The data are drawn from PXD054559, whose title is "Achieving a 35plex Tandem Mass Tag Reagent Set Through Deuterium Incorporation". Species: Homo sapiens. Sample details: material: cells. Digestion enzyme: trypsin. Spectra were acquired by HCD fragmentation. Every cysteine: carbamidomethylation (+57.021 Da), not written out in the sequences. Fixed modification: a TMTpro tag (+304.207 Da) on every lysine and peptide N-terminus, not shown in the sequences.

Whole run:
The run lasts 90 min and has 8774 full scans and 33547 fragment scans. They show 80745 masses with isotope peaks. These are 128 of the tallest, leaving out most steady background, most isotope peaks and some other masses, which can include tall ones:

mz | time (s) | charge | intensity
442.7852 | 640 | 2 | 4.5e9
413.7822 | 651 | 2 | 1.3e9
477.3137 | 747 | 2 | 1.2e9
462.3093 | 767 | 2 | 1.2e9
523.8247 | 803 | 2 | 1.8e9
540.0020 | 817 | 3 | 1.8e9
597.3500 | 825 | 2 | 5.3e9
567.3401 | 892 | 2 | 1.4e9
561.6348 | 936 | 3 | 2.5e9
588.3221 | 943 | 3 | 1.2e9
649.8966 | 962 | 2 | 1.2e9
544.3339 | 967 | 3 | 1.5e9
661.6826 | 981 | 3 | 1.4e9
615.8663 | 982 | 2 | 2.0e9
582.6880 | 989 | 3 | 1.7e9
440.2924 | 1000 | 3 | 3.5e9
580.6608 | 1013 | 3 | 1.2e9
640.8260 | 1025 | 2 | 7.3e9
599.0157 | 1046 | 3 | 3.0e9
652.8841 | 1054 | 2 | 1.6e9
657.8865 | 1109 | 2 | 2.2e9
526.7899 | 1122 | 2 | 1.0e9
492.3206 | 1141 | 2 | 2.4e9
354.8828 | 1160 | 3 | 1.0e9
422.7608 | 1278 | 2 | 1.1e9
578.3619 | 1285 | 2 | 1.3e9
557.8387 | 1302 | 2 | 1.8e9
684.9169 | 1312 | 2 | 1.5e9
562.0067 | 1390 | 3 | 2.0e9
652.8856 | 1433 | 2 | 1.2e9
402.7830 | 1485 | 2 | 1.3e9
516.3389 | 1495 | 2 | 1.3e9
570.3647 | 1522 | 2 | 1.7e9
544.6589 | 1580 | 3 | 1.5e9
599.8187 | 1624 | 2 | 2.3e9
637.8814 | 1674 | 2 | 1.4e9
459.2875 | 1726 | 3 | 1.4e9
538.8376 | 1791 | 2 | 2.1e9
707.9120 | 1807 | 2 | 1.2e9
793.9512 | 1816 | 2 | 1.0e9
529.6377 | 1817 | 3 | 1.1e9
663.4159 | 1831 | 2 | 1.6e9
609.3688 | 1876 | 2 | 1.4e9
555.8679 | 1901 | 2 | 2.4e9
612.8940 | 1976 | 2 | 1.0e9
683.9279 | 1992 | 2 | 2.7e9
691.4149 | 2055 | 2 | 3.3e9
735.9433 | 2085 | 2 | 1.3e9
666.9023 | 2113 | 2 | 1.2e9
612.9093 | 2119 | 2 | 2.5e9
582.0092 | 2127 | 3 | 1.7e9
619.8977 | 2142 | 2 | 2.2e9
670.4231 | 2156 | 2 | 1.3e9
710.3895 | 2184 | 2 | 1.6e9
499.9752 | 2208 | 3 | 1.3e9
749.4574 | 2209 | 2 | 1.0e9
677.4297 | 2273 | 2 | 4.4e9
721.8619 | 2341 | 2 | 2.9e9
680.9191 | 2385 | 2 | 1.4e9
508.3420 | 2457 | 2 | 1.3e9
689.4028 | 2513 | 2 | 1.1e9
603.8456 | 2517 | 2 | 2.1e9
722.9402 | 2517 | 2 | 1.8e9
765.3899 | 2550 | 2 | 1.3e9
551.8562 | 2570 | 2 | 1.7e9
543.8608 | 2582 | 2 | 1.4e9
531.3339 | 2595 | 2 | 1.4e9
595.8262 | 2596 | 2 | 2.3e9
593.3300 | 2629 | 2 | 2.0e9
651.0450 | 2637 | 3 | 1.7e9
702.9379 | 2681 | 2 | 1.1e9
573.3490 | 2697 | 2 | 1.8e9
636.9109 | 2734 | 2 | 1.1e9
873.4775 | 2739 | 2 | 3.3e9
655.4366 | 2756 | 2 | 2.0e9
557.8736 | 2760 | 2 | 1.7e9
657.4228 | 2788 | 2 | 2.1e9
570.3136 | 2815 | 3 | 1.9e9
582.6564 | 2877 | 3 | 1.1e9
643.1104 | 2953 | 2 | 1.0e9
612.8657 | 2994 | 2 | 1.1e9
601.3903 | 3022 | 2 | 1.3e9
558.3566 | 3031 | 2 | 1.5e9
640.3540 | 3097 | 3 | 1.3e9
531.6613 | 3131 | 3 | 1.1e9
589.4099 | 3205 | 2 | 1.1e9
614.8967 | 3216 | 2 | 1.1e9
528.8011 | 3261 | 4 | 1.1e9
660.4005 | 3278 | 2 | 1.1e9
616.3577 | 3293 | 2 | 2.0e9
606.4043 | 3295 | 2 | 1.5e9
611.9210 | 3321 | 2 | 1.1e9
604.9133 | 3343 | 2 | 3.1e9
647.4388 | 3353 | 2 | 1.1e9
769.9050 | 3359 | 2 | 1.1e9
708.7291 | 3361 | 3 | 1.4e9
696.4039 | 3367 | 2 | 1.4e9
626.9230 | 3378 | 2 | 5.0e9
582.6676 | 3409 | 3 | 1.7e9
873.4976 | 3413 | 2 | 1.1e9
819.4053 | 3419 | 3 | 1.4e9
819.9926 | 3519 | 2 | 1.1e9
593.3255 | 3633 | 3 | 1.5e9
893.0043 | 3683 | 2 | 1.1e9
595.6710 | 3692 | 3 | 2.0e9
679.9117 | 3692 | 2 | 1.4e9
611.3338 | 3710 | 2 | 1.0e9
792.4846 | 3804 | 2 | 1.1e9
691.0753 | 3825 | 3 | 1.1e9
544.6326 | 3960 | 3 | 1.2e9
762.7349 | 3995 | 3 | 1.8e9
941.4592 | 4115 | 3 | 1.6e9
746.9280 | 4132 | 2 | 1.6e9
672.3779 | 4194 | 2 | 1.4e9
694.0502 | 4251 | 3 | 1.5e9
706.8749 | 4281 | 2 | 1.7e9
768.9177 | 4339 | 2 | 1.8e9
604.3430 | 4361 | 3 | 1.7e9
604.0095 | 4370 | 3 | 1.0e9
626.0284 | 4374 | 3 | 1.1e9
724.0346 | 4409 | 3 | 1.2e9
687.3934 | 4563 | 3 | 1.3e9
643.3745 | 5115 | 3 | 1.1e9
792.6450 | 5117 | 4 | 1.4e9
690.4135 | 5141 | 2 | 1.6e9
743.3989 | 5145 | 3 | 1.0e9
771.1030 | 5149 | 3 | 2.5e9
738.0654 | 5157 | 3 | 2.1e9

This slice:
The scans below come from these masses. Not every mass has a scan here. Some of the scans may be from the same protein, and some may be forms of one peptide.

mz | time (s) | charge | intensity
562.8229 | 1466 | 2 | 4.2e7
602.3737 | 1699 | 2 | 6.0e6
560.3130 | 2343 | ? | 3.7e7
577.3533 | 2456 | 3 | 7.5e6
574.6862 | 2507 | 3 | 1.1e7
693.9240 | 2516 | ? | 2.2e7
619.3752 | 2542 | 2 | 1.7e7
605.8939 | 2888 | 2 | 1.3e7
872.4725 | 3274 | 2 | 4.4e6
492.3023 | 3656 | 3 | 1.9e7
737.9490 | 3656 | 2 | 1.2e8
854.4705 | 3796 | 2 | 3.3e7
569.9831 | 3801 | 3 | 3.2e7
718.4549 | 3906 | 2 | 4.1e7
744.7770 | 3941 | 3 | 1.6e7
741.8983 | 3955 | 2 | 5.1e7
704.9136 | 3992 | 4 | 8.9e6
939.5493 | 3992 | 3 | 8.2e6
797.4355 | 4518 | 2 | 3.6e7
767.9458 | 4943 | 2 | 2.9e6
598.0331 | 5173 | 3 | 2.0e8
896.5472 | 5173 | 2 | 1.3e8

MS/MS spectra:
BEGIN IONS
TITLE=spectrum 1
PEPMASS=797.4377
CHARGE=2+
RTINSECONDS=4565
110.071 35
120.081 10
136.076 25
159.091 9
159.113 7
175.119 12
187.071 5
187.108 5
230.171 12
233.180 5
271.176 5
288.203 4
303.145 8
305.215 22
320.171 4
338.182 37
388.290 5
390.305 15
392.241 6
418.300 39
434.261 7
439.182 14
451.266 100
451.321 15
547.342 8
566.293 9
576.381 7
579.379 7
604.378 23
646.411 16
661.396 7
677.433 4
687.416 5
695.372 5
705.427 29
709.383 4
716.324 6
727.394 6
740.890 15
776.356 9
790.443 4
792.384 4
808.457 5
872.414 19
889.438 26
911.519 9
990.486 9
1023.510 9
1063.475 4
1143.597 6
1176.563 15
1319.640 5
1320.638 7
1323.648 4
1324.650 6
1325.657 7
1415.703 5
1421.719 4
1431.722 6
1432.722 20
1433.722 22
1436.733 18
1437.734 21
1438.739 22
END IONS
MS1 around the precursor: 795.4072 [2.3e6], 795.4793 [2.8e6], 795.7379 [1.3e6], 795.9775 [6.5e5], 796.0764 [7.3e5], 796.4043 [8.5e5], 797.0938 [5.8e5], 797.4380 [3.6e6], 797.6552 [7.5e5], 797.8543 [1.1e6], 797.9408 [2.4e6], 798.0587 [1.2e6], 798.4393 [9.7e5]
Best hit: LWTPPEDYRL [almost certain]
Source protein: Large ribosomal subunit protein uL13m (MRPL13, Q9BYD1)
Peak labels:
451.266: y3
418.300: b1
705.427: b3
889.438: y7
136.076: imm. Y
604.378: b2
305.215: intact tag
872.414: y7-NH3
1176.563: y9
390.305: a1
439.182: internal PPED
159.091: imm. W
566.293: y4
990.486: y8
576.381: a2
1143.597: b7
271.176: y2-NH3
687.416: b3-H2O
792.384: y6
677.433: a3
288.203: y2
320.171: internal YR

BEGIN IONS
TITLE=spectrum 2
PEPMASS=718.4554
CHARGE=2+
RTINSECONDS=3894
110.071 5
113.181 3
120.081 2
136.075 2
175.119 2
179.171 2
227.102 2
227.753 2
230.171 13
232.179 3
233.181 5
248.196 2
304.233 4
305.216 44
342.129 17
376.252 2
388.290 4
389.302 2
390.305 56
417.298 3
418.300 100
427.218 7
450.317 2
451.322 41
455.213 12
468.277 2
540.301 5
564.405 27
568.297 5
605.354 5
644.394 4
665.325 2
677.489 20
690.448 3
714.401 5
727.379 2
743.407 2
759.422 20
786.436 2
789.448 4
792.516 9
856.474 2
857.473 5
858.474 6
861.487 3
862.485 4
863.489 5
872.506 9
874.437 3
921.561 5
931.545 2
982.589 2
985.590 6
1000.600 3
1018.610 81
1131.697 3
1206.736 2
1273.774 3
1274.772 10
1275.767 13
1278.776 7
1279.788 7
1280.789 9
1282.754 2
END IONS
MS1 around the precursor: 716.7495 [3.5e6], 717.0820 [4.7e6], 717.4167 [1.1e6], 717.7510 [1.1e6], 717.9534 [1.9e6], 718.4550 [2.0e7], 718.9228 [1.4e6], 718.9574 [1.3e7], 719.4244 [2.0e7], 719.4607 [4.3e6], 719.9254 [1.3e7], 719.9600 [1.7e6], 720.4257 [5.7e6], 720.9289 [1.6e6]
Best hit: IPEDILK [almost certain]
Source protein: Large ribosomal subunit protein uL13m (MRPL13, Q9BYD1) (or a close relative)
Peak labels:
418.300: b1
1018.610: y6
390.305: a1
305.216: intact tag
451.322: y1
564.405: y2
677.489: y3
759.422: b4
342.129: internal PED
455.213: internal PEDI
792.516: y4
872.506: b5
985.590: b6
921.561: y5
568.297: internal PEDIL
644.394: b3
1000.600: y6-H2O
227.102: internal PE

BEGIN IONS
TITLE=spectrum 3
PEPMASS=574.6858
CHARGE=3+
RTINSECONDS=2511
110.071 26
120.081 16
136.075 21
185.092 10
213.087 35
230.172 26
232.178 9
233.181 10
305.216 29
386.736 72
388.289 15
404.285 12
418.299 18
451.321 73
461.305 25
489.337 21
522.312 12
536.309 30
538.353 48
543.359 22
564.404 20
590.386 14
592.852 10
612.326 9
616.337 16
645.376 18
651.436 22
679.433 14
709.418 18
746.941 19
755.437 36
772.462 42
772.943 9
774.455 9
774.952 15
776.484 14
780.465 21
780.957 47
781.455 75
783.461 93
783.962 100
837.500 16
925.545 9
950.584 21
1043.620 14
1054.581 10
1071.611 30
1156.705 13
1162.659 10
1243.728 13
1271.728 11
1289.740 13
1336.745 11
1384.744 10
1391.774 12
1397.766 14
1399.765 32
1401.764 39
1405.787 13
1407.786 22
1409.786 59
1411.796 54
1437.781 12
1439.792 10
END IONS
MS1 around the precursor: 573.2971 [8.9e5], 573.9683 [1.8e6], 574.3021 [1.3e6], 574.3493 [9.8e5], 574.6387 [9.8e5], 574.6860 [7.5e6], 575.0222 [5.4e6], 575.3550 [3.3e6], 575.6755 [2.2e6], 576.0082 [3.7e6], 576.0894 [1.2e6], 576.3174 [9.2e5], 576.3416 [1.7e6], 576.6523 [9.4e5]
Best hit: VRPDLGELSK [almost certain]
Source protein: NADH dehydrogenase [ubiquinone] 1 alpha subcomplex subunit 8 (NDUFA8, P51970)
Peak labels:
451.321: y1
386.736: b4++
538.353: y2
772.462: b4
755.437: b4-NH3
536.309: b7++
1071.611: b7
305.216: intact tag
543.359: b2-NH3
651.436: y3
950.584: y6
837.500: y5
1043.620: a7
1243.728: a9
404.285: b1
1271.728: b9
1054.581: b7-NH3
1162.659: y8
592.852: b8++
925.545: b6-NH3

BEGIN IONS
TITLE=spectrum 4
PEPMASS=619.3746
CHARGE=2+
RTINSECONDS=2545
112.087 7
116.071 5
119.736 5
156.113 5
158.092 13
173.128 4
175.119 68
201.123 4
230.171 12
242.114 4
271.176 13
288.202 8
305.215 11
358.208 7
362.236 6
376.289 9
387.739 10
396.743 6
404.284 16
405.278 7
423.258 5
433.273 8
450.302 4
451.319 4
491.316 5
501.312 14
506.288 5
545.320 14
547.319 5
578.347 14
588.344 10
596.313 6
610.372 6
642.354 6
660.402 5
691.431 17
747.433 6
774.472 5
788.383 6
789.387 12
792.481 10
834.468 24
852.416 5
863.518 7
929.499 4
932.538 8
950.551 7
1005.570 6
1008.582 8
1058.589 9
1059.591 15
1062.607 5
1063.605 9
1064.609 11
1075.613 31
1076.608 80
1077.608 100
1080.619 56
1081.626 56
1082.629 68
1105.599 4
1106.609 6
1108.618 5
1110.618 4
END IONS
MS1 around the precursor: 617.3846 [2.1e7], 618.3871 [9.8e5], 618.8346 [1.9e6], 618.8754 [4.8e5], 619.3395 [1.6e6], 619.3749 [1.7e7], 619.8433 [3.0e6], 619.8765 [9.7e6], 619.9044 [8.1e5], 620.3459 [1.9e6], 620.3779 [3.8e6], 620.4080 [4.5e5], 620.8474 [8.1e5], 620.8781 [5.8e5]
Best hit: VSSITASLR [almost certain]
Source protein: Tubulin alpha-1B chain (TUBA1B, P68363) (or a close relative)
Peak labels:
175.119: y1
834.468: y8
691.431: b4
404.284: b1
578.347: b3
158.092: y1-NH3
271.176: y2-NH3
305.215: intact tag
792.481: b5
376.289: a1
932.538: b7-H2O
288.202: y2
863.518: b6
358.208: y3-NH3
112.087: imm. R-NH3
950.551: b7
610.372: parent-H2O++
747.433: y7
547.319: y5
774.472: b5-H2O
491.316: b2
660.402: y6

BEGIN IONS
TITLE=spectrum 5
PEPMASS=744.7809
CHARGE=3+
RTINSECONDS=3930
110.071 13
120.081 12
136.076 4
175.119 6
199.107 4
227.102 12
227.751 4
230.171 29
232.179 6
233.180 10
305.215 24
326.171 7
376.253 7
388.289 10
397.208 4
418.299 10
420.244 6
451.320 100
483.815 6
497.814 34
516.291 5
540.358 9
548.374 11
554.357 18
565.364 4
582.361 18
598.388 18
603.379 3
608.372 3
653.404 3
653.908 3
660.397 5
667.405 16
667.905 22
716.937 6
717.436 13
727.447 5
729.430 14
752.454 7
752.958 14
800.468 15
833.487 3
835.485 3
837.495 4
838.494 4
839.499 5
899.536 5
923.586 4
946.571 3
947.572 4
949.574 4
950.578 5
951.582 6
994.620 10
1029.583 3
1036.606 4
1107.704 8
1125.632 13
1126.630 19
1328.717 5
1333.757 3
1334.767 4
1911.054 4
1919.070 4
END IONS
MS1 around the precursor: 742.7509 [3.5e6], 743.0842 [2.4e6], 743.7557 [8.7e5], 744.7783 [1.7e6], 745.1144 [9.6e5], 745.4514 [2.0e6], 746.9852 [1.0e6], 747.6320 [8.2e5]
Best hit: AKGEIPEVAFMK [almost certain]
Source protein: Nuclear RNA export factor 1 (NXF1, Q9UBU9)
Peak labels:
451.320: y1
497.814: b4++
305.215: intact tag
667.905: b7++ iso1
554.357: b5++
582.361: y2
667.405: b7++
800.468: y4
729.430: y3
1125.632: y7
120.081: imm. F
227.102: internal PE
994.620: b4
1107.704: b5
326.171: internal PEV
376.253: b1
752.454: b9++
716.937: b8++
899.536: y5
199.107: internal PE-CO
397.208: internal GEIP

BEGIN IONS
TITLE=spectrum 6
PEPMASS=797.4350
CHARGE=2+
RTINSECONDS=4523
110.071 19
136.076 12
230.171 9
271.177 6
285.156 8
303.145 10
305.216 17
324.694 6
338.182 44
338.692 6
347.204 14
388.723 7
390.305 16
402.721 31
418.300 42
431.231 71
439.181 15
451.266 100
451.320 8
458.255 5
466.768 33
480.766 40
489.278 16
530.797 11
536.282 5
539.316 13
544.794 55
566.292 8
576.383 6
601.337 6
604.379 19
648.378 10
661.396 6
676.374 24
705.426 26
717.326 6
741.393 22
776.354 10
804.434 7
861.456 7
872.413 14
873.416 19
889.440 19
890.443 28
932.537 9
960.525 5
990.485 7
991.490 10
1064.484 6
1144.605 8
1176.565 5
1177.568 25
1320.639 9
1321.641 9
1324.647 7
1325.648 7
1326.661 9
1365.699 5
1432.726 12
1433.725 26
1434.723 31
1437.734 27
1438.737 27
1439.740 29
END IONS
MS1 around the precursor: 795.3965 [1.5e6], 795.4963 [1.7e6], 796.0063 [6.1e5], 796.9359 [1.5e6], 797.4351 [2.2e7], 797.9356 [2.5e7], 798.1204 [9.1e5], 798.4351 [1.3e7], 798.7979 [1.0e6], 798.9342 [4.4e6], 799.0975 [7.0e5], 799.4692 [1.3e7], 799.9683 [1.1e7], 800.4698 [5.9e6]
The same precursor as scan 1. Shared peaks include that scan's b1, b2, b3, y3, y4, y7, y8 and y9.
Best hit: LWTPPEDYRL [almost certain]
Source protein: Large ribosomal subunit protein uL13m (MRPL13, Q9BYD1)
Peak labels:
451.266: y3
418.300: b1
705.426: b3
604.379: b2
889.440: y7
305.216: intact tag
390.305: a1
439.181: internal PPED
872.413: y7-NH3
136.076: imm. Y
566.292: y4
990.485: y8
271.177: y2-NH3
576.383: a2
1176.565: y9

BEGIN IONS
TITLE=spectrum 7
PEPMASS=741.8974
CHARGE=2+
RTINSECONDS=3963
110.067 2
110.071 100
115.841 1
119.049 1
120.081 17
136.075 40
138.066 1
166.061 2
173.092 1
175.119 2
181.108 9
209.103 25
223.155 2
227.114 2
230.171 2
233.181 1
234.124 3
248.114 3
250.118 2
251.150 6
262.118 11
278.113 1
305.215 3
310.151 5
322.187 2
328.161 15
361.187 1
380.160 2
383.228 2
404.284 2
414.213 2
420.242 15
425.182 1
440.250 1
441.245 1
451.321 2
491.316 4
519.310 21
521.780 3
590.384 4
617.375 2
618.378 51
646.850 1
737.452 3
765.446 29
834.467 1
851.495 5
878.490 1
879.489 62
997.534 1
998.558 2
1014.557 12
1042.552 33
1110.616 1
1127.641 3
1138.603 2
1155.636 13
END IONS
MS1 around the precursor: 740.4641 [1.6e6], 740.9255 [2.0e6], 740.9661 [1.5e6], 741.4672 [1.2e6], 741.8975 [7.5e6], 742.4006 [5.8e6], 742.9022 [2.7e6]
Best hit: DVVFNYLHAT [almost certain]
Source protein: Cytochrome b-c1 complex subunit 1, mitochondrial (UQCRC1, P31930)
Peak labels:
110.071: imm. H
879.489: b5
618.378: b3
136.075: imm. Y
1042.552: b6
765.446: b4
209.103: internal HA
519.310: b2
120.081: imm. F
328.161: y3
420.242: b1
1155.636: b7
1014.557: a6
262.118: internal FN
181.108: internal HA-CO
251.150: internal LH
851.495: a5
310.151: y3-H2O
590.384: a3
491.316: a2
737.452: a4
1127.641: a7
234.124: internal FN-CO
305.215: intact tag
322.187: internal LHA
223.155: internal LH-CO
250.118: internal NY-CO
414.213: internal YLH
1138.603: b7-NH3
646.850: b8++
425.182: internal FNY
441.245: y4
173.092: y2-H2O
361.187: internal VFN
278.113: internal NY

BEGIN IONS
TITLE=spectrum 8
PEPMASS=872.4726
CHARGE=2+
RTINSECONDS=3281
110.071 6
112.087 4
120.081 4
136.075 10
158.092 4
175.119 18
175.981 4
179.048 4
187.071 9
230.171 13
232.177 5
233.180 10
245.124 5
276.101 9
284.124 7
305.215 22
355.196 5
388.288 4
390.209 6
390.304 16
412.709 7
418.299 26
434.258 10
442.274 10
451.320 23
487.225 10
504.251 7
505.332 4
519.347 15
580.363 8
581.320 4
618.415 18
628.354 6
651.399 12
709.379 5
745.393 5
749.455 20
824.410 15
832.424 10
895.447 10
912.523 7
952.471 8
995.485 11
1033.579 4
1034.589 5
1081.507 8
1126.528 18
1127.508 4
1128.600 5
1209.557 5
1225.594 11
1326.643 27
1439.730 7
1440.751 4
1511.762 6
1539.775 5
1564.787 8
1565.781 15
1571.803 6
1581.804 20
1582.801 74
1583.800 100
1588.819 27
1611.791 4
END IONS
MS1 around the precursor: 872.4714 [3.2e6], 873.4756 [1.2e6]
Best hit: LTVMYSQINGASR [almost certain]
Source protein: E3 ubiquitin/ISG15 ligase TRIM25 (TRIM25, Q14258)
Peak labels:
1326.643: y12
418.299: b1
305.215: intact tag
749.455: b4
1126.528: y10
618.415: b3
175.119: y1
390.304: a1
519.347: b2
995.485: y9
1225.594: y11
136.075: imm. Y
487.225: y5-NH3
832.424: y8
504.251: y5
912.523: b5
390.209: y4
745.393: y7
245.124: y2-NH3
112.087: imm. R-NH3
158.092: y1-NH3
Another precursor seems to contribute: EFQDAGEQVVSSPADVAEK, charge 3, m/z 872.12; its peaks: y1 451.320, y2 580.363, b2 581.320, y3 651.399, b3 709.379, b4 824.410, b5 895.447, b6 952.471, y7 1033.579, b7 1081.507

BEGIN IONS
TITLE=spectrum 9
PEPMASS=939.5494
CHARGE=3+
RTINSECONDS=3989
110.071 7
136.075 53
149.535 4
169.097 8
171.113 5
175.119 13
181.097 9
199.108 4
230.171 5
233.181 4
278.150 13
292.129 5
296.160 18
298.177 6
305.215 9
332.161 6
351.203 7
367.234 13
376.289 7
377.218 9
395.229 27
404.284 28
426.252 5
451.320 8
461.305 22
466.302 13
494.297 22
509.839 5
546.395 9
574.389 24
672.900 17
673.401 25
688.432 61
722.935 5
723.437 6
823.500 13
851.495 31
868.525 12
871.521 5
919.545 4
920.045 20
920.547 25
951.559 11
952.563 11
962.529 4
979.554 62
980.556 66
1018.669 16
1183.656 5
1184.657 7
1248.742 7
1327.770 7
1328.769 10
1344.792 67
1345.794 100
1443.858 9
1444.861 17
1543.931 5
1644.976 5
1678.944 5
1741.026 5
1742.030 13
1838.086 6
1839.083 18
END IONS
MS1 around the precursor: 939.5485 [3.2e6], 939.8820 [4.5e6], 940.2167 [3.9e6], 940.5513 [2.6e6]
Best hit: VGINYQPPTVVPGGDLAKVQR [almost certain]
Source protein: Tubulin alpha-1B chain (TUBA1B, P68363) (or a close relative)
Peak labels:
1345.794: y10 iso1
1344.792: y10
980.556: b6 iso1
979.554: b6
688.432: b4
136.075: imm. Y
851.495: b5
404.284: b1
395.229: internal PPTV
673.401: y10++ iso1
574.389: b3
461.305: b2
494.297: internal PPTVV
296.160: internal PPT
672.900: y10++
1018.669: y6
823.500: a5
175.119: y1
278.150: internal PPT-H2O
952.563: a6 iso1
951.559: a6
1328.769: y10-NH3 iso1
181.097: internal PT-H2O
1443.858: y11
546.395: a3
305.215: intact tag
376.289: a1
1327.770: y10-NH3
1838.086: y15
298.177: internal PTV
292.129: internal YQ
1741.026: y14
509.839: y6++
171.113: internal GI
199.108: internal PT
919.545: y15++
962.529: b6-NH3

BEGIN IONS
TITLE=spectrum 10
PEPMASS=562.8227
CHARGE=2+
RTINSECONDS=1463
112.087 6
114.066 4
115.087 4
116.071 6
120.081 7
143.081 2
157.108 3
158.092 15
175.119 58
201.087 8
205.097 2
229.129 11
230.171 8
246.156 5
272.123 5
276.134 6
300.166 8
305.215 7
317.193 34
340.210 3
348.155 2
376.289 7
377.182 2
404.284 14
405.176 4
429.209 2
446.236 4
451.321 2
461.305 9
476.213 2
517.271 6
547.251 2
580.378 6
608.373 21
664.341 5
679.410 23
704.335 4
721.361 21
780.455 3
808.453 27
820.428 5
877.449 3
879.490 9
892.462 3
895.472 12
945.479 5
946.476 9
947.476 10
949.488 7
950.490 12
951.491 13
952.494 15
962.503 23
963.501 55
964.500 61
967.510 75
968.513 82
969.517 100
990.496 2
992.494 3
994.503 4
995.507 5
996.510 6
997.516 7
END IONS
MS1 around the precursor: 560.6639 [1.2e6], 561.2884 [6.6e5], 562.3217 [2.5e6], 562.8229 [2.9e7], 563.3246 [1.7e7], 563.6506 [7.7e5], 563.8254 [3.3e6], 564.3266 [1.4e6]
Best hit: VGFAEAAR [almost certain]
Source protein: Cathepsin D (CTSD, P07339)
Peak labels:
175.119: y1
317.193: y3
808.453: b5
679.410: b4
608.373: b3
721.361: y7
158.092: y1-NH3
404.284: b1
229.129: y2-NH3
879.490: b6
461.305: b2
300.166: y3-NH3
376.289: a1
120.081: imm. F
305.215: intact tag
112.087: imm. R-NH3
517.271: y5
580.378: a3
276.134: internal GFA
272.123: internal AEA
246.156: y2
664.341: y6
704.335: y7-NH3
405.176: internal GFAE
446.236: y4
780.455: a5
157.108: y1-H2O
429.209: y4-NH3
348.155: internal FAE

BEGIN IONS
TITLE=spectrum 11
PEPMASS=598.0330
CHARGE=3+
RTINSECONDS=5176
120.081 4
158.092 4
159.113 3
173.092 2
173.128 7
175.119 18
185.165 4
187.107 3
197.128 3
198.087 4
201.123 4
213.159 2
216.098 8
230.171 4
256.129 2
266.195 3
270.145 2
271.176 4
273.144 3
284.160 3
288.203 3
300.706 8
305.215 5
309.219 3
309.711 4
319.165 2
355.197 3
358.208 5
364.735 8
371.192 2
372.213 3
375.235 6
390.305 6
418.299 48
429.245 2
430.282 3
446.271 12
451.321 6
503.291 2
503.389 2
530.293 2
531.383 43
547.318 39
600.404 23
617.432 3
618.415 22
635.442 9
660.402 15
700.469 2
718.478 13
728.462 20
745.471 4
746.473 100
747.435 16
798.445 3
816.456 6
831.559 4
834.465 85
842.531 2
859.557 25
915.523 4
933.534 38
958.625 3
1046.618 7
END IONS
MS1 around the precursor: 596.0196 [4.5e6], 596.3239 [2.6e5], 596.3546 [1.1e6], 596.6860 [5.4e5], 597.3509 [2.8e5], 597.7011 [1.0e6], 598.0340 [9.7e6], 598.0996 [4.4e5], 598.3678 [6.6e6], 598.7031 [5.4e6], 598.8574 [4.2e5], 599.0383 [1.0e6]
Compared with scan 4, the neutral mass is about 554.34 Da heavier. Shared peaks include scan 4's y1, y2, y5, y6, y7 and y8. Shifted by that mass: scan 4's b1 to 958.625 (b6 here).
Best hit: LISQIVSSITASLR [almost certain]
Source protein: Tubulin alpha-1B chain (TUBA1B, P68363) (or a close relative)
Peak labels:
746.473: b4
834.465: y8
418.299: b1
531.383: b2
547.318: y5
933.534: y9
859.557: b5
600.404: b3-H2O
618.415: b3
728.462: b4-H2O
175.119: y1
747.435: y7
660.402: y6
718.478: a4
446.271: y4
216.098: internal SQ
173.128: internal IS-CO
1046.618: y10
375.235: y3
816.456: y8-H2O
390.305: a1
305.215: intact tag
358.208: y3-NH3
201.123: internal IS
158.092: y1-NH3
198.087: internal SQ-H2O
915.523: y9-H2O
185.165: internal IV-CO
271.176: y2-NH3
831.559: a5
187.107: internal VS
288.203: y2
958.625: b6
159.113: internal VS-CO
429.245: y4-NH3
530.293: y5-NH3
842.531: b5-NH3
503.389: a2
173.092: internal TA
213.159: internal IV

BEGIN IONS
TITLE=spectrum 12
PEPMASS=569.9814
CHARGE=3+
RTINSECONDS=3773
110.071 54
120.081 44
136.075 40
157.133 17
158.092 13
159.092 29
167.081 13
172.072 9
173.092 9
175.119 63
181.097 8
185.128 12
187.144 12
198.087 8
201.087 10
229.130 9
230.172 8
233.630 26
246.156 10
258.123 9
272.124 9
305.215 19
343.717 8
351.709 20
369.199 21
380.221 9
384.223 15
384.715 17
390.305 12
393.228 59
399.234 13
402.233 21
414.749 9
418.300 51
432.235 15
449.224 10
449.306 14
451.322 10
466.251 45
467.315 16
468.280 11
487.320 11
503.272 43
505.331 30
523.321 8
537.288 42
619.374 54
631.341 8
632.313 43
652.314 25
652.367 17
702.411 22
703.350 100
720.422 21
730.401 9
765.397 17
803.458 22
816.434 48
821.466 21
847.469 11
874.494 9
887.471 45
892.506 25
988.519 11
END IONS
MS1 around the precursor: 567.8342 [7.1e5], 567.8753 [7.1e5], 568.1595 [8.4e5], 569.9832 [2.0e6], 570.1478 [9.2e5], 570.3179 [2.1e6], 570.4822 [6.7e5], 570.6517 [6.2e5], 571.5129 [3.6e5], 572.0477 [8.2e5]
Best hit: LSNTTAIAEAWAR [almost certain]
Source protein: Tubulin alpha-1B chain (TUBA1B, P68363) (or a close relative)
Peak labels:
703.350: y6
175.119: y1
619.374: b3
418.300: b1
816.434: y7
887.471: y8
503.272: y4
632.313: y5
505.331: b2
159.092: imm. W
892.506: b6
702.411: b4-H2O
803.458: b5-H2O
720.422: b4
821.466: b5
305.215: intact tag
157.133: internal AI-CO
432.235: y3
158.092: y1-NH3
390.305: a1
185.128: internal AI
487.320: b2-H2O
988.519: y9
201.087: internal AE
246.156: y2
272.124: internal AEA
258.123: internal AW
173.092: internal TA
874.494: b6-H2O
229.130: y2-NH3

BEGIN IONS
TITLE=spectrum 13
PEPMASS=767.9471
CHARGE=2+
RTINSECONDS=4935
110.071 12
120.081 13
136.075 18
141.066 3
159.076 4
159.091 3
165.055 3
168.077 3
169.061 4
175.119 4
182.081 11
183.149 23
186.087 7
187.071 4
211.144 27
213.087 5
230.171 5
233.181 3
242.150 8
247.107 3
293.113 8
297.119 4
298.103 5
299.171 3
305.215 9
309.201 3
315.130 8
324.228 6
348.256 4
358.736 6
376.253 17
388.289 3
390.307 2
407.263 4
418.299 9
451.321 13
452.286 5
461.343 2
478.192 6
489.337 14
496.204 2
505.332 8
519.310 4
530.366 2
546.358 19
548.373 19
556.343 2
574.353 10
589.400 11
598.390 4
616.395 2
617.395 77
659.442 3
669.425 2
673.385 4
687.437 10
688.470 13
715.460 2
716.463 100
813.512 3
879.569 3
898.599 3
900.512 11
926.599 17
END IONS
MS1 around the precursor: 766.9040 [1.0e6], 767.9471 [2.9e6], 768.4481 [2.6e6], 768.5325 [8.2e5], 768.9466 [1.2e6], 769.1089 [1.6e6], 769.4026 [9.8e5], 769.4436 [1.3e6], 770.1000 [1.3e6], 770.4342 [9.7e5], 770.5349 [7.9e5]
Best hit: AIGAVPLIQGEY [almost certain]
Source protein: Cathepsin D (CTSD, P07339)
Peak labels:
716.463: b5
617.395: b4
211.144: internal PL
183.149: internal PL-CO
546.358: b3
136.075: imm. Y
376.253: b1
926.599: b7
489.337: b2
688.470: a5
182.081: y1
589.400: a4
305.215: intact tag
293.113: y2-H2O
242.150: internal IQ
315.130: internal QGE
186.087: internal QG
478.192: y4-H2O
324.228: internal PLI
452.286: internal PLIQ
297.119: internal QGE-H2O
187.071: internal GE
159.076: internal GE-CO
348.256: a1
169.061: internal GE-H2O
898.599: a7
299.171: internal IQG
813.512: b6
496.204: y4
461.343: a2

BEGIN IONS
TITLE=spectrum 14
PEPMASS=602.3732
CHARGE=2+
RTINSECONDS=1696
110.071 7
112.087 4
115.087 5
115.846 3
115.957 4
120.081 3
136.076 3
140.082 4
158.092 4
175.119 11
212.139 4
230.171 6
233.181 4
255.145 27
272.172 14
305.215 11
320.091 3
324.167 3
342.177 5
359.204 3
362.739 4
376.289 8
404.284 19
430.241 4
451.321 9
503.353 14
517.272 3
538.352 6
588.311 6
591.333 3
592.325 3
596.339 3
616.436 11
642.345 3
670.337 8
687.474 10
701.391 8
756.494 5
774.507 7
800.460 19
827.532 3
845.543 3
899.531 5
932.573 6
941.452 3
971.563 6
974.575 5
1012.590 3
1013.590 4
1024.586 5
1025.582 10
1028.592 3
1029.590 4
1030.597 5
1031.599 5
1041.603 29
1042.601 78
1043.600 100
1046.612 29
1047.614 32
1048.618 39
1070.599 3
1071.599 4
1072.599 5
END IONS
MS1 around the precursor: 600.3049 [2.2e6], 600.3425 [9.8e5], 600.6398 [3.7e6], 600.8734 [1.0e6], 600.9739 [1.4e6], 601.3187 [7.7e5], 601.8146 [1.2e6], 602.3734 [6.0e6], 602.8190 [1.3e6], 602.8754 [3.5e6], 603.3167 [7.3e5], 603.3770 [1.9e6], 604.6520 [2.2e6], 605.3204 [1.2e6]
Best hit: VVLASASPR [almost certain]
Source protein: Probable bifunctional dTTP/UTP pyrophosphatase/methyltransferase protein (ASMTL, O95671)
Peak labels:
255.145: y2-NH3
404.284: b1
800.460: y8
503.353: b2
272.172: y2
616.436: b3
305.215: intact tag
175.119: y1
687.474: b4
701.391: y7
376.289: a1
774.507: b5
588.311: y6
932.573: b7
756.494: b5-H2O
342.177: y3-NH3
112.087: imm. R-NH3
158.092: y1-NH3
430.241: y4
827.532: b6-H2O
517.272: y5
359.204: y3
845.543: b6

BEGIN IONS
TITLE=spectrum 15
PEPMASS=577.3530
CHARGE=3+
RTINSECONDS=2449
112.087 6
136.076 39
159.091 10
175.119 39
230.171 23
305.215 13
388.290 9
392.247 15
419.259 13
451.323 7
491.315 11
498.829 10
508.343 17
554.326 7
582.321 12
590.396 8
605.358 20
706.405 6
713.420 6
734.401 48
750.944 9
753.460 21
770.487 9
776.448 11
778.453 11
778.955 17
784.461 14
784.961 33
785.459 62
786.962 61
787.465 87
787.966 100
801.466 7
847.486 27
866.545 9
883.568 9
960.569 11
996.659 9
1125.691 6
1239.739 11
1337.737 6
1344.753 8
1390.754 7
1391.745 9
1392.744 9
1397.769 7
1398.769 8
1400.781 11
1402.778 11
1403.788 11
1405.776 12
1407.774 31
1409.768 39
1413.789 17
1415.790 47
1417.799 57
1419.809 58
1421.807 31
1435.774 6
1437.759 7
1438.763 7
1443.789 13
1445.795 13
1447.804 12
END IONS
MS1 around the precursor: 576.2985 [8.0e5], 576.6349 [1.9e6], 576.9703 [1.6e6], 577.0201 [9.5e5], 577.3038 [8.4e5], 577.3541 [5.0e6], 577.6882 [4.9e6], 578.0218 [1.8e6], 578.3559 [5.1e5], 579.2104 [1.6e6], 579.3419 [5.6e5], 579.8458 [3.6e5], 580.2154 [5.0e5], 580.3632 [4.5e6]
Best hit: SVNELIYKR [almost certain]
Source protein: Large ribosomal subunit protein uL30 (RPL7, P18124)
Peak labels:
734.401: b4
175.119: y1
136.076: imm. Y
847.486: b5
753.460: y3-NH3
605.358: b3
392.247: b1
305.215: intact tag
960.569: b6
491.315: b2
1239.739: y7
498.829: y5++
996.659: y5
770.487: y3
883.568: y4
866.545: y4-NH3
590.396: y2-NH3
706.405: a4
112.087: imm. R-NH3
1125.691: y6

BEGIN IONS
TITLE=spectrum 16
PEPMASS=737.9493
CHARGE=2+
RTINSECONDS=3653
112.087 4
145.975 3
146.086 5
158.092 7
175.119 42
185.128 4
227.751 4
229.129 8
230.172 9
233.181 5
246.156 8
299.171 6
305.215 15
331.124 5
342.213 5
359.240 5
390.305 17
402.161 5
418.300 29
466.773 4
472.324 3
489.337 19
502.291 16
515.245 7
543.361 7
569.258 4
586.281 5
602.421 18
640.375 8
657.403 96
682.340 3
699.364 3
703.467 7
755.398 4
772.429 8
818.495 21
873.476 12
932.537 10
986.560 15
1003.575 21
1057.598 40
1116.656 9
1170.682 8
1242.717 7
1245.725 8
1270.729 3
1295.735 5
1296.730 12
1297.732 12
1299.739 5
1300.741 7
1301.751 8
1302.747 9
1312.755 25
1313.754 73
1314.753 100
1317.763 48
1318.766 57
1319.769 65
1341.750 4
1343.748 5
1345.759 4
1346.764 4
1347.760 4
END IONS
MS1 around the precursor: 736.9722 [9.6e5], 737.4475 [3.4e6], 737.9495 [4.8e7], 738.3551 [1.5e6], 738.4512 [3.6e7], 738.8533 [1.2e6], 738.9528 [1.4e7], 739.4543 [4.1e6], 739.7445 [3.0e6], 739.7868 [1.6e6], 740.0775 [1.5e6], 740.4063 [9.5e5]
Best hit: IALTDNALIAR [almost certain]
Source protein: Large ribosomal subunit protein uL30 (RPL7, P18124)
Peak labels:
657.403: y6
175.119: y1
1057.598: y10
418.300: b1
818.495: b5
1003.575: b7
489.337: b2
602.421: b3
390.305: a1
305.215: intact tag
986.560: y9
873.476: y8
932.537: b6
1116.656: b8
640.375: y6-NH3
246.156: y2
772.429: y7
229.129: y2-NH3
158.092: y1-NH3
703.467: b4
543.361: y5
299.171: internal NAL
359.240: y3
342.213: y3-NH3
331.124: internal TDN
402.161: internal TDNA
185.128: internal AL
112.087: imm. R-NH3
755.398: y7-NH3
472.324: y4

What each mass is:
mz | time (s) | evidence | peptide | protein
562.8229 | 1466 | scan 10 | VGFAEAAR | CTSD
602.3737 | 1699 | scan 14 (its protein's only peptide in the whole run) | VVLASASPR | ASMTL (rests on one peptide)
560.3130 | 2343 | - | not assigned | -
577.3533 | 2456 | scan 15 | SVNELIYKR | RPL7
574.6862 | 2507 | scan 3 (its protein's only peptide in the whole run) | VRPDLGELSK | NDUFA8 (rests on one peptide)
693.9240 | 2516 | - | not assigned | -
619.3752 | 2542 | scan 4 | VSSITASLR | TUBA1B (or a close relative)
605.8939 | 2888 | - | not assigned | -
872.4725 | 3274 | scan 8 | LTVMYSQINGASR | TRIM25
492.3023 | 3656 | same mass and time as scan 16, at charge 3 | IALTDNALIAR | RPL7
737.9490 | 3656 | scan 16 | IALTDNALIAR | RPL7
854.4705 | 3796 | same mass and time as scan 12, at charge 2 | LSNTTAIAEAWAR | TUBA1B (or a close relative)
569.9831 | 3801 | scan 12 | LSNTTAIAEAWAR | TUBA1B (or a close relative)
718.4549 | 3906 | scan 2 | IPEDILK | MRPL13 (or a close relative)
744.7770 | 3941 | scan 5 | AKGEIPEVAFMK | NXF1
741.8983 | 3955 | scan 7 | DVVFNYLHAT | UQCRC1
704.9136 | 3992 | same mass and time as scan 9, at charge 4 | VGINYQPPTVVPGGDLAKVQR | TUBA1B (or a close relative)
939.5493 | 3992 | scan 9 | VGINYQPPTVVPGGDLAKVQR | TUBA1B (or a close relative)
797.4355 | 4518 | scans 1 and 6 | LWTPPEDYRL | MRPL13
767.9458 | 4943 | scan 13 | AIGAVPLIQGEY | CTSD
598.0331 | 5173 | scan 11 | LISQIVSSITASLR | TUBA1B (or a close relative)
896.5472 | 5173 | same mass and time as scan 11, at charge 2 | LISQIVSSITASLR | TUBA1B (or a close relative)

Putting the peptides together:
- Scans 1, 2 and 6: 2 peptides of Large ribosomal subunit protein uL13m (MRPL13, Q9BYD1). These scans cover residues 133-139 and 169-178 of its 178 residues. 1 of the peptides could also come from a close relative.
- Scans 4, 9, 11 and 12: 4 peptides of Tubulin alpha-1B chain (TUBA1B, P68363). These scans cover residues 230-243, 353-373 and 378-390 of its 451 residues. Each could also come from a close relative.
- Scans 10 and 13: 2 peptides of Cathepsin D (CTSD, P07339). These scans cover residues 314-325 and 404-411 of its 412 residues.
- Scans 15 and 16: 2 peptides of Large ribosomal subunit protein uL30 (RPL7, P18124). These scans cover residues 149-157 and 167-177 of its 248 residues.